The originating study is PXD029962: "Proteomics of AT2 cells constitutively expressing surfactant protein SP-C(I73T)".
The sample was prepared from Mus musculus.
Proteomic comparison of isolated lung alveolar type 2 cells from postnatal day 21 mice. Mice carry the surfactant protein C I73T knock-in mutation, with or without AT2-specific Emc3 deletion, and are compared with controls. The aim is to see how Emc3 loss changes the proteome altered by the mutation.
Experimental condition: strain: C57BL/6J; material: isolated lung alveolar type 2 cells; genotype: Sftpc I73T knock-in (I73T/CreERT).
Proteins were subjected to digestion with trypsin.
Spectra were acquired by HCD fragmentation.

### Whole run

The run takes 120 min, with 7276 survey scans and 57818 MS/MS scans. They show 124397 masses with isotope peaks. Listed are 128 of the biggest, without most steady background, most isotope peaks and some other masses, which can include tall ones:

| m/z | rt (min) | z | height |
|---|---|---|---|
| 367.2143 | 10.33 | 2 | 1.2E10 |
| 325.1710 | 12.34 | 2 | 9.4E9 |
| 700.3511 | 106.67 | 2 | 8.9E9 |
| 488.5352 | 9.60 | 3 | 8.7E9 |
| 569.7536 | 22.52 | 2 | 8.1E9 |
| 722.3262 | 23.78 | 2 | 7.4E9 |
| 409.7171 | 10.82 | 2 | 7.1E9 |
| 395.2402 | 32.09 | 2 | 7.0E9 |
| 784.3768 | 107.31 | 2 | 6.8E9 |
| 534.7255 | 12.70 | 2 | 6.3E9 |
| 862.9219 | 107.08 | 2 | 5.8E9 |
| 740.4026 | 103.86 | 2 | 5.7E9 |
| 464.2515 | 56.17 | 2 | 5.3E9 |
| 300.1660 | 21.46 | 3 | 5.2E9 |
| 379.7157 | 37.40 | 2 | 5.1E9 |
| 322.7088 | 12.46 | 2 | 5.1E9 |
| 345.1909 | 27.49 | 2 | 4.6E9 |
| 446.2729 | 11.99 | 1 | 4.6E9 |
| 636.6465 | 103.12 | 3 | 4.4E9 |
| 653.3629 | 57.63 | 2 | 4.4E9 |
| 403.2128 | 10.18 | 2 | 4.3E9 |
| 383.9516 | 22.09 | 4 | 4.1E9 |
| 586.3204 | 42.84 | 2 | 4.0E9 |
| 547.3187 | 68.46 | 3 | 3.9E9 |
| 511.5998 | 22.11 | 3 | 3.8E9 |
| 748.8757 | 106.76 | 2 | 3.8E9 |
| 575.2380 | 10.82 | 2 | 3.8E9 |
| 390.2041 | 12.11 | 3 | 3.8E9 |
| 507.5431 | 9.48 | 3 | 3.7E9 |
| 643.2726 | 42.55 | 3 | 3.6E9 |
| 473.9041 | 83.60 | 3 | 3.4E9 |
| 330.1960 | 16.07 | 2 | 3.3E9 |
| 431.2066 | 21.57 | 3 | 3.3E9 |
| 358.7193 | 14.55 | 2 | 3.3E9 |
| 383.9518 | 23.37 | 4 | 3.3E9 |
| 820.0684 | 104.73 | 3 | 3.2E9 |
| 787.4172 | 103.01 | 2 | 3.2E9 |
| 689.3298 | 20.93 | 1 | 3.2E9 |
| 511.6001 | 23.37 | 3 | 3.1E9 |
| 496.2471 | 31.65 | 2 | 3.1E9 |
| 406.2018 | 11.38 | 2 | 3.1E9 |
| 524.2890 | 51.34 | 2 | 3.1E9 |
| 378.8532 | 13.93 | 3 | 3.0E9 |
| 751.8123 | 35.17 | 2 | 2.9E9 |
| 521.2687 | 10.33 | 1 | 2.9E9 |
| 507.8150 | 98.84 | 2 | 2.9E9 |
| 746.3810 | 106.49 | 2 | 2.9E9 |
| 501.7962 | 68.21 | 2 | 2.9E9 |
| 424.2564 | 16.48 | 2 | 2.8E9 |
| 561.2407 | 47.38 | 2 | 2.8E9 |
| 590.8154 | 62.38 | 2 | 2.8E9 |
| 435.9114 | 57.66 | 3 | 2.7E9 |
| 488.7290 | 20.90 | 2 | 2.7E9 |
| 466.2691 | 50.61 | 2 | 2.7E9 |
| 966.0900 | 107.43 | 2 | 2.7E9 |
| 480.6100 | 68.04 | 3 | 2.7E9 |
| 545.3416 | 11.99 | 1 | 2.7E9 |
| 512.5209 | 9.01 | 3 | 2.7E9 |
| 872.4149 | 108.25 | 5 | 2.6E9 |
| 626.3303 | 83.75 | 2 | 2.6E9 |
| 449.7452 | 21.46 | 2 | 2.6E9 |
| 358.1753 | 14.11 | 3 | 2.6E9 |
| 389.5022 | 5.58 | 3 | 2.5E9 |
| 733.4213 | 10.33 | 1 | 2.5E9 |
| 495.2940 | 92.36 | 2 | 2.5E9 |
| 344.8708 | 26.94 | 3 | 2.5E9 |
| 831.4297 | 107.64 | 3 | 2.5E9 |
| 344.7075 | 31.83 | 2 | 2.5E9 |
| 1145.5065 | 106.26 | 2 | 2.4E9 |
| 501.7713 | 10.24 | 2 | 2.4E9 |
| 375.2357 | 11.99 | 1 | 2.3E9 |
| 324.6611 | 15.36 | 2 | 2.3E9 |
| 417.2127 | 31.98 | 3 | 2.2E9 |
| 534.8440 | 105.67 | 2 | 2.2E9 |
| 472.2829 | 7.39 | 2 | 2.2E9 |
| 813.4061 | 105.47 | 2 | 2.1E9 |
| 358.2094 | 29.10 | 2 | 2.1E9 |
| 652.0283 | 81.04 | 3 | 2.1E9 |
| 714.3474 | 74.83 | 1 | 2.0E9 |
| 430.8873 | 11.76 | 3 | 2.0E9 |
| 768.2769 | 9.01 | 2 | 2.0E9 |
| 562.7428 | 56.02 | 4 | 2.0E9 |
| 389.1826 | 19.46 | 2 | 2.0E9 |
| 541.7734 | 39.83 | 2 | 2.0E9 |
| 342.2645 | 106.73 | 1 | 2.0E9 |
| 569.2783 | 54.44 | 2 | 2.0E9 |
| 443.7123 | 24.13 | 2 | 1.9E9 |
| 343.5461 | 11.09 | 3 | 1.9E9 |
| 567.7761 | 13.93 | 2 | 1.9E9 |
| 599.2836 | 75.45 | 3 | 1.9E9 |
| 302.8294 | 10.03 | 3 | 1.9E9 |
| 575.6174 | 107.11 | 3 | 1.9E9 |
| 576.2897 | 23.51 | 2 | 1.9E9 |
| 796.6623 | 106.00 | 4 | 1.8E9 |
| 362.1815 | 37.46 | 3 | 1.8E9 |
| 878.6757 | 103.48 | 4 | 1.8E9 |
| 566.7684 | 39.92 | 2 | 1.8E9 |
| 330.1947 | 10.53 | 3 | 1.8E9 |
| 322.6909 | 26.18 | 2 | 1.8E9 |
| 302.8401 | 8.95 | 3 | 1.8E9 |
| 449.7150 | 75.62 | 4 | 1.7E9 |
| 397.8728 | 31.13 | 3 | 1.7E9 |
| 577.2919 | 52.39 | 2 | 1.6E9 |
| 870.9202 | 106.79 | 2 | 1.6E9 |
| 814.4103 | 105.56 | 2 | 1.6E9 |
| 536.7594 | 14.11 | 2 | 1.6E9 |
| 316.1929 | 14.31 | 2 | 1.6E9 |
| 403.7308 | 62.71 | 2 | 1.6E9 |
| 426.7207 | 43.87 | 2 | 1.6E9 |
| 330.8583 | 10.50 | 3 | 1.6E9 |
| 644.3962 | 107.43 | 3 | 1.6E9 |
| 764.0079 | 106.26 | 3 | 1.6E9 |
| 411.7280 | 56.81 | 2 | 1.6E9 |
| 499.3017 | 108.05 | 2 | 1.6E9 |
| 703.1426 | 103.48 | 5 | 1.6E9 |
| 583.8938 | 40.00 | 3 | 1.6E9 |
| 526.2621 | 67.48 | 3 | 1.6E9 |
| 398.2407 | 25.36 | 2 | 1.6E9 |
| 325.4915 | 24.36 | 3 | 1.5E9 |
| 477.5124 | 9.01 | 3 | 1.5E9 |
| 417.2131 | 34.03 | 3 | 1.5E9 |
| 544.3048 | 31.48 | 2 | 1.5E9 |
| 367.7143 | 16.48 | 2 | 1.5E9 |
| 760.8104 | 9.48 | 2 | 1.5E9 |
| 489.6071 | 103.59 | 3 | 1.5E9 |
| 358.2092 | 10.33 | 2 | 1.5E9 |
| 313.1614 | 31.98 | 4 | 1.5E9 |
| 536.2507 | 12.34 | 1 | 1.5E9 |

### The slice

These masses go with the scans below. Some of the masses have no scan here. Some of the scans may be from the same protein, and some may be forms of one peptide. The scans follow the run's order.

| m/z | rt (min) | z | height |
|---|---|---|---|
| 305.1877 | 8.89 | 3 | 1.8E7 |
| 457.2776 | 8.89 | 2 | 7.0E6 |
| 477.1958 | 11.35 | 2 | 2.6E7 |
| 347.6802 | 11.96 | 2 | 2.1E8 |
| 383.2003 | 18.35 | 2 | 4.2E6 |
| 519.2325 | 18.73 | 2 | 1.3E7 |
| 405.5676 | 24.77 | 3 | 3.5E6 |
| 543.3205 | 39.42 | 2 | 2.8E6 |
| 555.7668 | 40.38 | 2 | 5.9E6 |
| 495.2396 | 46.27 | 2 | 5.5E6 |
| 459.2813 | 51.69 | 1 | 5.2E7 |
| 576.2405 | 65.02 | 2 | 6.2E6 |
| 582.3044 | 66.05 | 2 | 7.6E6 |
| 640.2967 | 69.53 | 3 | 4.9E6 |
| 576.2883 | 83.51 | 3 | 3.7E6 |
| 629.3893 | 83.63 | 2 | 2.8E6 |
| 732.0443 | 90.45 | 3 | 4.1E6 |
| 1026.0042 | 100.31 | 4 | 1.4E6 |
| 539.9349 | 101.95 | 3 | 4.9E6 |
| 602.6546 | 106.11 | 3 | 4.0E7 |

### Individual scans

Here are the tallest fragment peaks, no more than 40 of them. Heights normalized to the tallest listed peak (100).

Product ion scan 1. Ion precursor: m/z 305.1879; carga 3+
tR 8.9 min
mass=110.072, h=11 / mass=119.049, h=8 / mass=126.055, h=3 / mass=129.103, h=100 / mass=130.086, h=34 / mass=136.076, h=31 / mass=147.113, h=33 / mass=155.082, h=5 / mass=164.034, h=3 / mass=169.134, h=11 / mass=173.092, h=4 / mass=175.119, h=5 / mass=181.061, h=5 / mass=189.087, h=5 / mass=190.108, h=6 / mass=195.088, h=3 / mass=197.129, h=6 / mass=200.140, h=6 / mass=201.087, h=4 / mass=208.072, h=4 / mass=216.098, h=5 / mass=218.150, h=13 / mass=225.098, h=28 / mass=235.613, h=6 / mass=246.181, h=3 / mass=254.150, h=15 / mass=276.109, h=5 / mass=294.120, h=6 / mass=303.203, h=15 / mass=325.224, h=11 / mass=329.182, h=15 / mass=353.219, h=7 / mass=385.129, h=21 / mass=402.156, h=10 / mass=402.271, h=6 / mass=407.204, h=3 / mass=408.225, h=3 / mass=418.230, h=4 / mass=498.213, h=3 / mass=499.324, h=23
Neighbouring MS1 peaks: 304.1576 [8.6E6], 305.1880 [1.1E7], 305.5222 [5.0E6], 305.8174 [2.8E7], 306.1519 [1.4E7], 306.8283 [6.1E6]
Fragment assignments: y1-H2O (129.103), y1-NH3 (130.086), y1 (147.113), b2 (216.098), y2 (246.181), internal-PVG (254.150), y3 (303.203), internal-KPV (325.224), internal-PVGV (353.219), y4 (402.271), y5 (499.324)
Hits:
1. SQAKPVGVK | very strong, 99%

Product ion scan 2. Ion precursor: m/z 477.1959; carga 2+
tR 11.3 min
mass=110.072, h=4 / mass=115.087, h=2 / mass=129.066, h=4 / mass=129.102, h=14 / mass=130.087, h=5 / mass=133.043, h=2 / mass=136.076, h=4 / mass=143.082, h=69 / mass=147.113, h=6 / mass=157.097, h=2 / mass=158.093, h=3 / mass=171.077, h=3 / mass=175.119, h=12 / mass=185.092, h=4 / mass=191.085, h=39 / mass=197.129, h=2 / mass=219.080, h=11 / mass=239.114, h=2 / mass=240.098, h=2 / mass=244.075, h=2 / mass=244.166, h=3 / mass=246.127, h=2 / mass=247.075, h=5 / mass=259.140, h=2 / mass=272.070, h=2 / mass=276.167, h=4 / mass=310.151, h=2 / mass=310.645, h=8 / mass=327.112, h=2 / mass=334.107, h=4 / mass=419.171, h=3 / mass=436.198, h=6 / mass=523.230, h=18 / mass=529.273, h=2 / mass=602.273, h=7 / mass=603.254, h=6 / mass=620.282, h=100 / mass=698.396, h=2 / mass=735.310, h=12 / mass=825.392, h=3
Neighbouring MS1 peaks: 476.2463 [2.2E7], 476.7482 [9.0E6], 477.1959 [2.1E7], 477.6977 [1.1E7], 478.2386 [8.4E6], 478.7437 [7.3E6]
Fragment assignments: imm C(cam) (133.043), internal-PS-CO (157.097), y1-NH3 (158.093), y1 (175.119), internal-PS (185.092), a2 (191.085), b2 (219.080), internal-MD (247.075), y2-NH3 (259.140), y2 (276.167), y5++ (310.645), b3 (334.107), y3-NH3 (419.171), y3 (436.198), y4 (523.230), y5-H2O (602.273), y5-NH3 (603.254), y5 (620.282), y6 (735.310)
Hits:
1. SMDPSC[+57.0215]TR | very strong, 99%

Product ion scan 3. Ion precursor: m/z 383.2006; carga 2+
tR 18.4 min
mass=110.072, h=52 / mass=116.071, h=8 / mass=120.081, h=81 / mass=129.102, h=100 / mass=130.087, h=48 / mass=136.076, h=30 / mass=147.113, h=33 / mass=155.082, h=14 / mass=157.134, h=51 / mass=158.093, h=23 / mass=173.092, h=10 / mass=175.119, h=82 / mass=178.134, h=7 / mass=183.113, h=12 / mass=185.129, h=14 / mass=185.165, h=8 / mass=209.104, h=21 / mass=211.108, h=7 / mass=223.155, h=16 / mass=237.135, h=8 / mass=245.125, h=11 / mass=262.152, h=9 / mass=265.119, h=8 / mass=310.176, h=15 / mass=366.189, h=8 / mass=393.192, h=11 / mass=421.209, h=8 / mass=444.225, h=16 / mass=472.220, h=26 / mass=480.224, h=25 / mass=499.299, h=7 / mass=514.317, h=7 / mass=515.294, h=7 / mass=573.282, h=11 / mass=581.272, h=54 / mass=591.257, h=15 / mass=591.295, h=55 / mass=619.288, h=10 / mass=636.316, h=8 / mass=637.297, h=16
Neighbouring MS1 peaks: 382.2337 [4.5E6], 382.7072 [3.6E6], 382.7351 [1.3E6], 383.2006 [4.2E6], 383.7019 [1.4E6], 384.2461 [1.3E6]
Fragment assignments: a2 (157.134), y1-NH3 (158.093), y1 (175.119), b2 (185.129), y2-NH3 (245.125), y2 (262.152), y3 (393.192), y4 (480.224), y5 (581.272)
Hits:
1. ALTSMSR | strong, 90%

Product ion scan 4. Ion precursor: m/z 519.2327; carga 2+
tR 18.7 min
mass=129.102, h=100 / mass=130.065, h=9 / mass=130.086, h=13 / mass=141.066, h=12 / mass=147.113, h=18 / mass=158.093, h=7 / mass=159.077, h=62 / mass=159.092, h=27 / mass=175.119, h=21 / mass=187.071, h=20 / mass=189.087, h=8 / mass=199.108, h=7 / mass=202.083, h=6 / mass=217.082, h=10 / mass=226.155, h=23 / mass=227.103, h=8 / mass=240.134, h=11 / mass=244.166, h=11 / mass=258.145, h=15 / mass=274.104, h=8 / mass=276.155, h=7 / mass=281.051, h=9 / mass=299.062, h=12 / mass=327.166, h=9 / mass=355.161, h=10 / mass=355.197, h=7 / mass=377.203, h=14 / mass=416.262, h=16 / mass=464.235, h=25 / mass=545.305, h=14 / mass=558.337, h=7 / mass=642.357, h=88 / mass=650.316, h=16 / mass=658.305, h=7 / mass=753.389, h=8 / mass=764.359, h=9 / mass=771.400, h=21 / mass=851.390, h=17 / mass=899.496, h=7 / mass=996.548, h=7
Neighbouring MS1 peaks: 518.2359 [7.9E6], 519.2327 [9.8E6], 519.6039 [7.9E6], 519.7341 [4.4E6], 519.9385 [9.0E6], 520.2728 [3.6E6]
Fragment assignments: y1-H2O (129.102), y1-NH3 (130.086), y1 (147.113), a2 (159.077), imm W (159.092), b2 (187.071), y2-H2O (258.145), b3 (274.104), y2 (276.155), y3 (377.203), y4 (464.235), y5 (650.316), y6 (764.359), y7 (851.390)
Hits:
1. DASNWSTEK | very strong, 99%

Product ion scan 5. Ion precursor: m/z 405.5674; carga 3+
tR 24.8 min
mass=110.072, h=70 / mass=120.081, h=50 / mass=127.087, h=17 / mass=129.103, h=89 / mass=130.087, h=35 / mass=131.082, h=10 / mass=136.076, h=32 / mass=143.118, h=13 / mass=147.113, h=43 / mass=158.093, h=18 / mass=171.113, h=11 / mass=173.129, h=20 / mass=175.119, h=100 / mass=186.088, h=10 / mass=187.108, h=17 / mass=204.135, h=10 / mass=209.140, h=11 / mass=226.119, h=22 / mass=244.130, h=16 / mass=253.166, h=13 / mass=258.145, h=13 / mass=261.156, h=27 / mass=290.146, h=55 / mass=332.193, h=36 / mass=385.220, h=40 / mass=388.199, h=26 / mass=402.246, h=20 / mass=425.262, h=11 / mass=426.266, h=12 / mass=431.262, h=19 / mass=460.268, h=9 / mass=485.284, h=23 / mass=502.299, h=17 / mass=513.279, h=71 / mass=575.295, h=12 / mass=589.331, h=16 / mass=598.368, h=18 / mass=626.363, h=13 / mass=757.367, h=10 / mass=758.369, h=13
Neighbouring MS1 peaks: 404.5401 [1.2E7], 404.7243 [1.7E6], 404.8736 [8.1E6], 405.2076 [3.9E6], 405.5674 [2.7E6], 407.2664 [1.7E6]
Fragment assignments: b2-NH3++ (127.087), y1-H2O (129.103), y1-NH3 (130.087), y2++ (131.082), y1 (147.113), y2-NH3 (244.130), b2-NH3 (253.166), internal-SAV (258.145), y2 (261.156), y3 (332.193), b3 (385.220), y4 (431.262), a4 (485.284), y5 (502.299), b4 (513.279), y6 (589.331), a5 (598.368), b5 (626.363)
Hits:
1. IRDQLSAVANK | very strong, 99%

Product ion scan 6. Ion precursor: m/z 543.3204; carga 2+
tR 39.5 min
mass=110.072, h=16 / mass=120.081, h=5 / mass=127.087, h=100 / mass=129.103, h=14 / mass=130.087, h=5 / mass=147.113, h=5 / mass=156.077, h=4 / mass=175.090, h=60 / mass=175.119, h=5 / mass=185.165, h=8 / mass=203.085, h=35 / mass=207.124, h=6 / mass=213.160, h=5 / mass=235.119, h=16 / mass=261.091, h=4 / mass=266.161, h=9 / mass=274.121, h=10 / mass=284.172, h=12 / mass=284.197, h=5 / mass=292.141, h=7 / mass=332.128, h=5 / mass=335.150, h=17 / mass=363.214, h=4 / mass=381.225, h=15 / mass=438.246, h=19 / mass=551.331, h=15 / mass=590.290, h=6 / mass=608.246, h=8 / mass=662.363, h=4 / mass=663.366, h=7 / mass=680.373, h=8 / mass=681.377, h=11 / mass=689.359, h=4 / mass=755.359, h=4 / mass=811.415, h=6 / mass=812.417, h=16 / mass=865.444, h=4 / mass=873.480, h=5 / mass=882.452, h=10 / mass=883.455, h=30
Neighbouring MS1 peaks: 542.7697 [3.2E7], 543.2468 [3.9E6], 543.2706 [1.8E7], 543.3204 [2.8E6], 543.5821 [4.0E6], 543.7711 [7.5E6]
Fragment assignments: y1-H2O (129.103), y1-NH3 (130.087), y1 (147.113), a2 (185.165), b2 (213.160), b3 (284.197), y7 (590.290), y8 (689.359), y10 (873.480)
Hits:
1. IVALVGQSGGGK | strong, 90%

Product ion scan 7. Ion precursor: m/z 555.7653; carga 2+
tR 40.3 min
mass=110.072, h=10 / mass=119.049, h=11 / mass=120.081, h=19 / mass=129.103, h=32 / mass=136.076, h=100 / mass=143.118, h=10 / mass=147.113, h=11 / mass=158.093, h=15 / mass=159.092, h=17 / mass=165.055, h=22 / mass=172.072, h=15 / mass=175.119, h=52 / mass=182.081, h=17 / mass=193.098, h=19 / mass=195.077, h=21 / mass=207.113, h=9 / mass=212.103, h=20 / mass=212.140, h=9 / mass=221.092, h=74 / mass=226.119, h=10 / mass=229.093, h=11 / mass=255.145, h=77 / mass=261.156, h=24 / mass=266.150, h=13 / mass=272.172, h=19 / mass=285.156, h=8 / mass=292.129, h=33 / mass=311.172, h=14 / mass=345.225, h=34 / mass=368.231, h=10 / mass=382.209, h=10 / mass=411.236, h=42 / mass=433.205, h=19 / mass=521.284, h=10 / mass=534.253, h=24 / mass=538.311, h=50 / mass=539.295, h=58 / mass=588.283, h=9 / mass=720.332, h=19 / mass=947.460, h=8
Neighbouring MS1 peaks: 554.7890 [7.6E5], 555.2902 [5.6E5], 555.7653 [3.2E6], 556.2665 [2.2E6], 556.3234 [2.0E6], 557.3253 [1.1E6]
Fragment assignments: y1-H2O (129.103), imm Y (136.076), y1 (147.113), imm W (159.092), a2 (193.098), b2 (221.092), y2 (261.156), b3 (292.129), y4 (433.205), y5 (534.253), y6 (720.332), y9 (947.460)
Hits:
1. YGAVWTGDNK | very strong, 99%

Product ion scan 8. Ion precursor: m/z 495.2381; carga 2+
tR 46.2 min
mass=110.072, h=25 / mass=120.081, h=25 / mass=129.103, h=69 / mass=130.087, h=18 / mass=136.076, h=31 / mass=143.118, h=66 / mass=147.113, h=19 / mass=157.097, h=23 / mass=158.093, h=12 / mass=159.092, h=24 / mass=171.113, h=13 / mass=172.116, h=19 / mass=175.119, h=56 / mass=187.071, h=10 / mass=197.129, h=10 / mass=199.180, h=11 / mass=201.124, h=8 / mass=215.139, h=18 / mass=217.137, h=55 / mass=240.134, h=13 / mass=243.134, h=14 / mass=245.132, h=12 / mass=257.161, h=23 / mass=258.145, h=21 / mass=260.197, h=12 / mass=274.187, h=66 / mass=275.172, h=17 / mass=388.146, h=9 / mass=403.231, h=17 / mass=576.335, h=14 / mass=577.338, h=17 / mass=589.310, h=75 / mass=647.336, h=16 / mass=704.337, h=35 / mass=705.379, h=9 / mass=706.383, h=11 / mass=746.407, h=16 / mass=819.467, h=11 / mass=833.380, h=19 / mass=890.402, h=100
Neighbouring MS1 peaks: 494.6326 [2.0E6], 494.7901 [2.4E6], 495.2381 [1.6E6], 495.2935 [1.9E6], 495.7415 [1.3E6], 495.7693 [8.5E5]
Fragment assignments: a2 (129.103), b2 (157.097), y1-NH3 (158.093), imm W (159.092), y1 (175.119), internal-GE (187.071), y2-NH3 (257.161), a3 (258.145), y2 (274.187), y3 (403.231), y4 (589.310), y5 (704.337), y6 (833.380), y7 (890.402)
Hits:
1. VGEDWEVR | very strong, 99%

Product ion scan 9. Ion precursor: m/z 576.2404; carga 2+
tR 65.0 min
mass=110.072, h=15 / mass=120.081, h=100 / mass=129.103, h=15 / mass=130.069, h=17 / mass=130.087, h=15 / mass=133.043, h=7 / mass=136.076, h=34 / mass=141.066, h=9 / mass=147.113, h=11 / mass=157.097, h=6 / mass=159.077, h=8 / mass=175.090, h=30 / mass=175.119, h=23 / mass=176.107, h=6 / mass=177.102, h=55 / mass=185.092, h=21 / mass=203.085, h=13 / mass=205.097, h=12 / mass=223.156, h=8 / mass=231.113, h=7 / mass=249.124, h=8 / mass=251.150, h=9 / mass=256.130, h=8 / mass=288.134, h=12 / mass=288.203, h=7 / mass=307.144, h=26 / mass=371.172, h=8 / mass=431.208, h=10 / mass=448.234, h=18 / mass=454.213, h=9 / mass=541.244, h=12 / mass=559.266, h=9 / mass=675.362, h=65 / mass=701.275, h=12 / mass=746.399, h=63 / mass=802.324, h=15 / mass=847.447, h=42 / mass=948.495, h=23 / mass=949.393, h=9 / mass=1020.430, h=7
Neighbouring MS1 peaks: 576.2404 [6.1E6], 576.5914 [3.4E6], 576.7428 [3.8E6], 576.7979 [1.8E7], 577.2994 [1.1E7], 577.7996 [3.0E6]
Fragment assignments: imm F (120.081), y1-H2O (129.103), y1-NH3 (130.087), imm C(cam) (133.043), y1 (147.113), a2 (175.090), b2 (203.085), y2 (307.144), y3 (454.213), y4 (541.244), y5 (701.275), y6 (802.324), y7 (949.393), y8 (1020.430)
Hits:
1. MAFTC[+57.0215]SFC[+57.0215]K | very strong, 99%
Further peaks fit a co-eluting peptide: GFTTAVQC[+57.0215]LR (2+), giving y1 (175.119), b2 (205.097), y2 (288.203), y3 (448.234), y5 (675.362), y6 (746.399), y7 (847.447), y8 (948.495)

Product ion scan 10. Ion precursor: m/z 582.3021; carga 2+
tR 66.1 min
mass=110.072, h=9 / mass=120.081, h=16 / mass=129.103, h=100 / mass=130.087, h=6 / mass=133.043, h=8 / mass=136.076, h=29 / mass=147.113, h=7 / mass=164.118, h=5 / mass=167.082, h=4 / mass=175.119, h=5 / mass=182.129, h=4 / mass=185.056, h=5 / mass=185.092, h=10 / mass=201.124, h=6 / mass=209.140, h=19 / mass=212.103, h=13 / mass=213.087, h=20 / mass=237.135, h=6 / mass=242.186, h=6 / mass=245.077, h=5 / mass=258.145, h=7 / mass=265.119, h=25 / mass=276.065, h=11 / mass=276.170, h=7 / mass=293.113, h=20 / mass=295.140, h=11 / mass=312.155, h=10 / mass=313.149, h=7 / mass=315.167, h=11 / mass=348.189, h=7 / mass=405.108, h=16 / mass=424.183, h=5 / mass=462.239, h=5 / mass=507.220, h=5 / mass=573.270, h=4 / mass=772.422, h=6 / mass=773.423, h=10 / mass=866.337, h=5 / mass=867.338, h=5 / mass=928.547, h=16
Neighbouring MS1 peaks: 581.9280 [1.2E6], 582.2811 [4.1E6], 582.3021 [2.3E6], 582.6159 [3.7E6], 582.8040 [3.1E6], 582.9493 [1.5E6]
Fragment assignments: y1-H2O (129.103), y1-NH3 (130.087), imm Y (136.076), y1 (147.113), a2 (265.119), b2 (293.113), internal-VPD (312.155), internal-INS (315.167), y3 (348.189), y7 (772.422)
Hits:
1. YEVPDVINSK | strong, 90%

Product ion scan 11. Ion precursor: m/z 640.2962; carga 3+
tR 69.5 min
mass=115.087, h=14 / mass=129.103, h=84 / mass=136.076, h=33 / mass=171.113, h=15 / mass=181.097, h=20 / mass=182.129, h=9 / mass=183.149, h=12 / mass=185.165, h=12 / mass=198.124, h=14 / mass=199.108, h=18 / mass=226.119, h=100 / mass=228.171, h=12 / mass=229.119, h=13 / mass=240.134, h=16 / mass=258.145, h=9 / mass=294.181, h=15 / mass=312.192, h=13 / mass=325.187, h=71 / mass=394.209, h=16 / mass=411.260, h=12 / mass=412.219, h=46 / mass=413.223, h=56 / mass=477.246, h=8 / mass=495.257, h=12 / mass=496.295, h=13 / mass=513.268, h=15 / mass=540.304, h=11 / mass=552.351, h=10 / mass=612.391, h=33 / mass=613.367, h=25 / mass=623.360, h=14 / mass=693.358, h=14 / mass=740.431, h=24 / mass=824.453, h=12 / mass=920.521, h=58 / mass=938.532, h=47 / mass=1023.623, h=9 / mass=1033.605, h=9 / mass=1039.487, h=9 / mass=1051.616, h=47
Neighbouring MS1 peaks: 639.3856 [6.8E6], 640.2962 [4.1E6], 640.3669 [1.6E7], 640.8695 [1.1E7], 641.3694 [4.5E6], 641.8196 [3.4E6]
Fragment assignments: no assignments
Hits: no confident match

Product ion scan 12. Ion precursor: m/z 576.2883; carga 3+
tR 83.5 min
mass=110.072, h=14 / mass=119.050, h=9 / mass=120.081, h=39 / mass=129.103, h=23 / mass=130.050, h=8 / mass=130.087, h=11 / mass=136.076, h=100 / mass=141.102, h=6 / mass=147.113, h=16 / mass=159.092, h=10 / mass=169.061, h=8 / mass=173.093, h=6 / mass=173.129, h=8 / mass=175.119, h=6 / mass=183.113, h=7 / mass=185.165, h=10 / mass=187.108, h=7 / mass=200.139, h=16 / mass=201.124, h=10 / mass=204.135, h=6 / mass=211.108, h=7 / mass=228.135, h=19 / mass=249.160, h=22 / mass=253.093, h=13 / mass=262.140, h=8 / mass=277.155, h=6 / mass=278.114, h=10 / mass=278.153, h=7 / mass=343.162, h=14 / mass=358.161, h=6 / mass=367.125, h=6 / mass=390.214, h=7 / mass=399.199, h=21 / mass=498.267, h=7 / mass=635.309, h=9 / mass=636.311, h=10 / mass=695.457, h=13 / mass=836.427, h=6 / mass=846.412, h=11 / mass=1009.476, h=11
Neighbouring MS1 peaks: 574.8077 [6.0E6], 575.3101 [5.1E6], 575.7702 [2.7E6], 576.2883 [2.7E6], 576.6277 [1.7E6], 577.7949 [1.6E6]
Fragment assignments: imm H (110.072), y1-H2O (129.103), y1-NH3 (130.087), imm Y (136.076), y1 (147.113), internal-NL-CO (200.139), internal-NL (228.135), a2 (249.160), internal-HD (253.093), y2 (262.140), b2 (277.155), internal-YN (278.114), internal-NLD (343.162), y3 (399.199), y4 (498.267), y7 (846.412), y8 (1009.476)
Hits:
1. LYNLDVYGYQVHDK | very strong, 99%

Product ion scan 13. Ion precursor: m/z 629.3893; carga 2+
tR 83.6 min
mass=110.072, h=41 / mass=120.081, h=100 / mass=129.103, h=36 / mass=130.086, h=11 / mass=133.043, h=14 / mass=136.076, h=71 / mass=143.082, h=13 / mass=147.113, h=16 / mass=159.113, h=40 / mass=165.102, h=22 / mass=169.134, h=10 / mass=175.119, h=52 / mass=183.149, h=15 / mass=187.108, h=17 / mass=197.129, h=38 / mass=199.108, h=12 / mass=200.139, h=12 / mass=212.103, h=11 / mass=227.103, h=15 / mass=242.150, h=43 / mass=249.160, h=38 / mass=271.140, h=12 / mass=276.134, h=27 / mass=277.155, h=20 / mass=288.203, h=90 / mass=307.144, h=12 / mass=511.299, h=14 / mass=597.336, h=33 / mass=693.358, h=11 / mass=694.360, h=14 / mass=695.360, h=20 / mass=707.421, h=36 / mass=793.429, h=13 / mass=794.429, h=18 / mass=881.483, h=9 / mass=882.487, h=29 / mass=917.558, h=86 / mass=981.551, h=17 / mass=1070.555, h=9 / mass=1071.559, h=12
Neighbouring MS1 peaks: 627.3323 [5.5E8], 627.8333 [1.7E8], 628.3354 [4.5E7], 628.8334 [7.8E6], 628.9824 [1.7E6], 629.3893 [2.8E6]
Fragment assignments: b2 (143.082), y1 (175.119), b3 (242.150), y5 (511.299), y7 (707.421), y9 (917.558)
Hits:
1. AAVVPLPVAPAPR | very strong, 99%

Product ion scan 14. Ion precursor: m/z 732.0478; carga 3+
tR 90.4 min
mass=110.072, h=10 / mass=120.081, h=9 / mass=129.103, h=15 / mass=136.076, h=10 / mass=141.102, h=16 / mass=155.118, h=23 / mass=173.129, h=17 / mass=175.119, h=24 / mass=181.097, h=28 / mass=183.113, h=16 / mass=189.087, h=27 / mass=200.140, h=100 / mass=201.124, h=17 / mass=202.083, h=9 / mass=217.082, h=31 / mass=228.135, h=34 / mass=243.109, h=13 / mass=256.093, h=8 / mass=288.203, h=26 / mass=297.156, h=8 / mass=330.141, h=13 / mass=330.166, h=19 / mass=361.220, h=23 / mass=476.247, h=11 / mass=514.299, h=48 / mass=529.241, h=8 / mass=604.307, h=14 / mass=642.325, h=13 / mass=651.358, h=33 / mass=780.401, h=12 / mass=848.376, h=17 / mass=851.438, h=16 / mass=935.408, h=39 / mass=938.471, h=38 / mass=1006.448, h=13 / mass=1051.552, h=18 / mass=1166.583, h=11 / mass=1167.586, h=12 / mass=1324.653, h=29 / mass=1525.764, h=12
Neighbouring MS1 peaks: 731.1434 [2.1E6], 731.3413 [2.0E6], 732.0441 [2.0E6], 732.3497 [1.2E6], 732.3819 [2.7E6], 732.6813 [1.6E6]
Fragment assignments: imm H (110.072), internal-IS-CO (173.129), y1 (175.119), internal-IS-H2O (183.113), internal-TD-CO (189.087), a2 (200.140), internal-IS (201.124), internal-SN (202.083), internal-TD (217.082), b2 (228.135), internal-NQ (243.109), y2 (288.203), b3-H2O (297.156), internal-SNQ (330.141), internal-TDI (330.166), y4 (514.299), y5 (651.358), y6 (780.401), y7 (851.438), y8 (938.471), y9 (1051.552), y10 (1166.583), y10 iso1 (1167.586), y12 (1324.653), b15-H2O (1525.764)
Hits:
1. NISNQLSIGTDISAEHPELR | strong, 90%

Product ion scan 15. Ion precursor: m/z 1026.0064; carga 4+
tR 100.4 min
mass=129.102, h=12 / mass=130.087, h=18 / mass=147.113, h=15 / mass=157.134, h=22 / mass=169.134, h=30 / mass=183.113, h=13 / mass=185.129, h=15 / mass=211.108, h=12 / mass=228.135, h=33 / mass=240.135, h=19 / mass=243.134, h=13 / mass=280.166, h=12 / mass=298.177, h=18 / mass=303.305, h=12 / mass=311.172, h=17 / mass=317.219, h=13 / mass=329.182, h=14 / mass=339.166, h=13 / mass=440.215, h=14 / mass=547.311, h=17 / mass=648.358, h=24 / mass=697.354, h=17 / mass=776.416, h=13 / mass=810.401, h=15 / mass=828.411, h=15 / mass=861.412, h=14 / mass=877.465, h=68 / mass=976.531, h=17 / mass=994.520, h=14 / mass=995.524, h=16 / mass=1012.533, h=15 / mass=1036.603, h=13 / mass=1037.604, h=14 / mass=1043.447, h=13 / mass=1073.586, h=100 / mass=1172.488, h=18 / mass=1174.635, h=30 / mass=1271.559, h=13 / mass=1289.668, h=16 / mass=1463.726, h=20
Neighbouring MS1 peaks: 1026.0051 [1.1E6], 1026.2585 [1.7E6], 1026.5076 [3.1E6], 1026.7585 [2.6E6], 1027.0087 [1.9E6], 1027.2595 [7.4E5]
Fragment assignments: y1-H2O (129.102), y1-NH3 (130.087), y1 (147.113), a2 (157.134), b2 (185.129), internal-VQ (228.135), internal-LE (243.134), internal-PSL-H2O (280.166), internal-PSL (298.177), b4-H2O (311.172), y3 (317.219), b4 (329.182), y5 (547.311), y6 (648.358), b8-H2O (697.354), y7 (776.416), y8 (877.465), y9 (976.531), b11-H2O (994.520), b11-H2O iso1 (995.524), b11 (1012.533), y10 (1073.586), y11 (1174.635), y12 (1289.668), y14 (1463.726)
Hits:
1. ALGSLEGSPSLPDQDKADC[+57.0215]IEVQVQSSDTPVTQTTEAVK | strong, 90%

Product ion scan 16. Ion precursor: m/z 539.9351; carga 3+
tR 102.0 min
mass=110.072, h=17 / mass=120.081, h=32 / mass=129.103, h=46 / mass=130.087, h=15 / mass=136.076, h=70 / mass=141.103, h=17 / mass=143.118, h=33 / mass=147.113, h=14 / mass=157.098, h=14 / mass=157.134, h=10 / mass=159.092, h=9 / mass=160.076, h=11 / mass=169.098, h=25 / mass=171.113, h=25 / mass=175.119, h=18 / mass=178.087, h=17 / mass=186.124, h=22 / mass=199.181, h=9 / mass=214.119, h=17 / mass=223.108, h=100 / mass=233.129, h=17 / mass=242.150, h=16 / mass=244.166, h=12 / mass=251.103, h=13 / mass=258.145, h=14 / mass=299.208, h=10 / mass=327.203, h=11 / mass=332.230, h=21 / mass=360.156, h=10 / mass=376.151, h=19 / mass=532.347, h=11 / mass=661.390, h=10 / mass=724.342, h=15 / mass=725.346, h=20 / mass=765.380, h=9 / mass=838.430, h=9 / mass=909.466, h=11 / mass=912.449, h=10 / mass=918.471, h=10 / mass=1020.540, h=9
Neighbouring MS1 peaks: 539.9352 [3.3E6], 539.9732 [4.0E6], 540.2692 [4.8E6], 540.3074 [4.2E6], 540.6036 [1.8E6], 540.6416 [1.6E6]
Fragment assignments: y1-H2O (129.103), y1-NH3 (130.087), imm Y (136.076), y1 (147.113), a2 (223.108), b2 (251.103), y2 (332.230), internal-PYD (376.151), y4 (532.347), y5 (661.390), y8 (1020.540)
Hits:
1. SYSPYDMLESIK[+57.0215]K | strong, 90%

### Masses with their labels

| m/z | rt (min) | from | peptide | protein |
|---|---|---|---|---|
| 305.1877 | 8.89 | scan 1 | SQAKPVGVK | Ahsa1 |
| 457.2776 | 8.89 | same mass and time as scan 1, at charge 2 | SQAKPVGVK | Ahsa1 |
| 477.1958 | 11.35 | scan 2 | SMDPSC[+57.0215]TR | Myadm |
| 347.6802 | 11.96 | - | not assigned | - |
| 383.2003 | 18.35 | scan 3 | ALTSMSR | Poldip3 |
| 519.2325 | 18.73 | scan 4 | DASNWSTEK | Ahsa1 |
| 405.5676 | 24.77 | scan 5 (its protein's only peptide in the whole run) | IRDQLSAVANK | Commd9 (rests on one peptide) |
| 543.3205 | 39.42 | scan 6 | IVALVGQSGGGK | Abcb8 |
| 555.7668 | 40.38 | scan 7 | YGAVWTGDNK | Ganc |
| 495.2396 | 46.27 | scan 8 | VGEDWEVR | Ganc |
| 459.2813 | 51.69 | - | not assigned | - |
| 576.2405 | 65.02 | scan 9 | MAFTC[+57.0215]SFC[+57.0215]K | Znf326 |
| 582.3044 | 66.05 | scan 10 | YEVPDVINSK | Ganc |
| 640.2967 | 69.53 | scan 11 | not assigned | - |
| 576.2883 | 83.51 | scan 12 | LYNLDVYGYQVHDK | Ganc |
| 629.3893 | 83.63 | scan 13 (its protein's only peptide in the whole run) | AAVVPLPVAPAPR | M1ap (rests on one peptide) |
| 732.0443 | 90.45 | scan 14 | NISNQLSIGTDISAEHPELR | Scrn2 |
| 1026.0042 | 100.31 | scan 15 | ALGSLEGSPSLPDQDKADC[+57.0215]IEVQVQSSDTPVTQTTEAVK | Akap12 |
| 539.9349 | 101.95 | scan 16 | SYSPYDMLESIK[+57.0215]K | Anxa2 |
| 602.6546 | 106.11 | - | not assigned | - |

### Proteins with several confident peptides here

- Scans 1 and 4: 2 peptides of Activator of 90 kDa heat shock protein ATPase homolog 1 (Ahsa1, Q8BK64). These scans cover residues 31-39 and 195-203 of its 338 residues.
- Scans 7, 8, 10 and 12: 4 peptides of MFLJ00088 protein (Ganc, Q5DU67). These scans cover residues 87-96, 238-251, 570-579 and 895-902 of its 904 residues.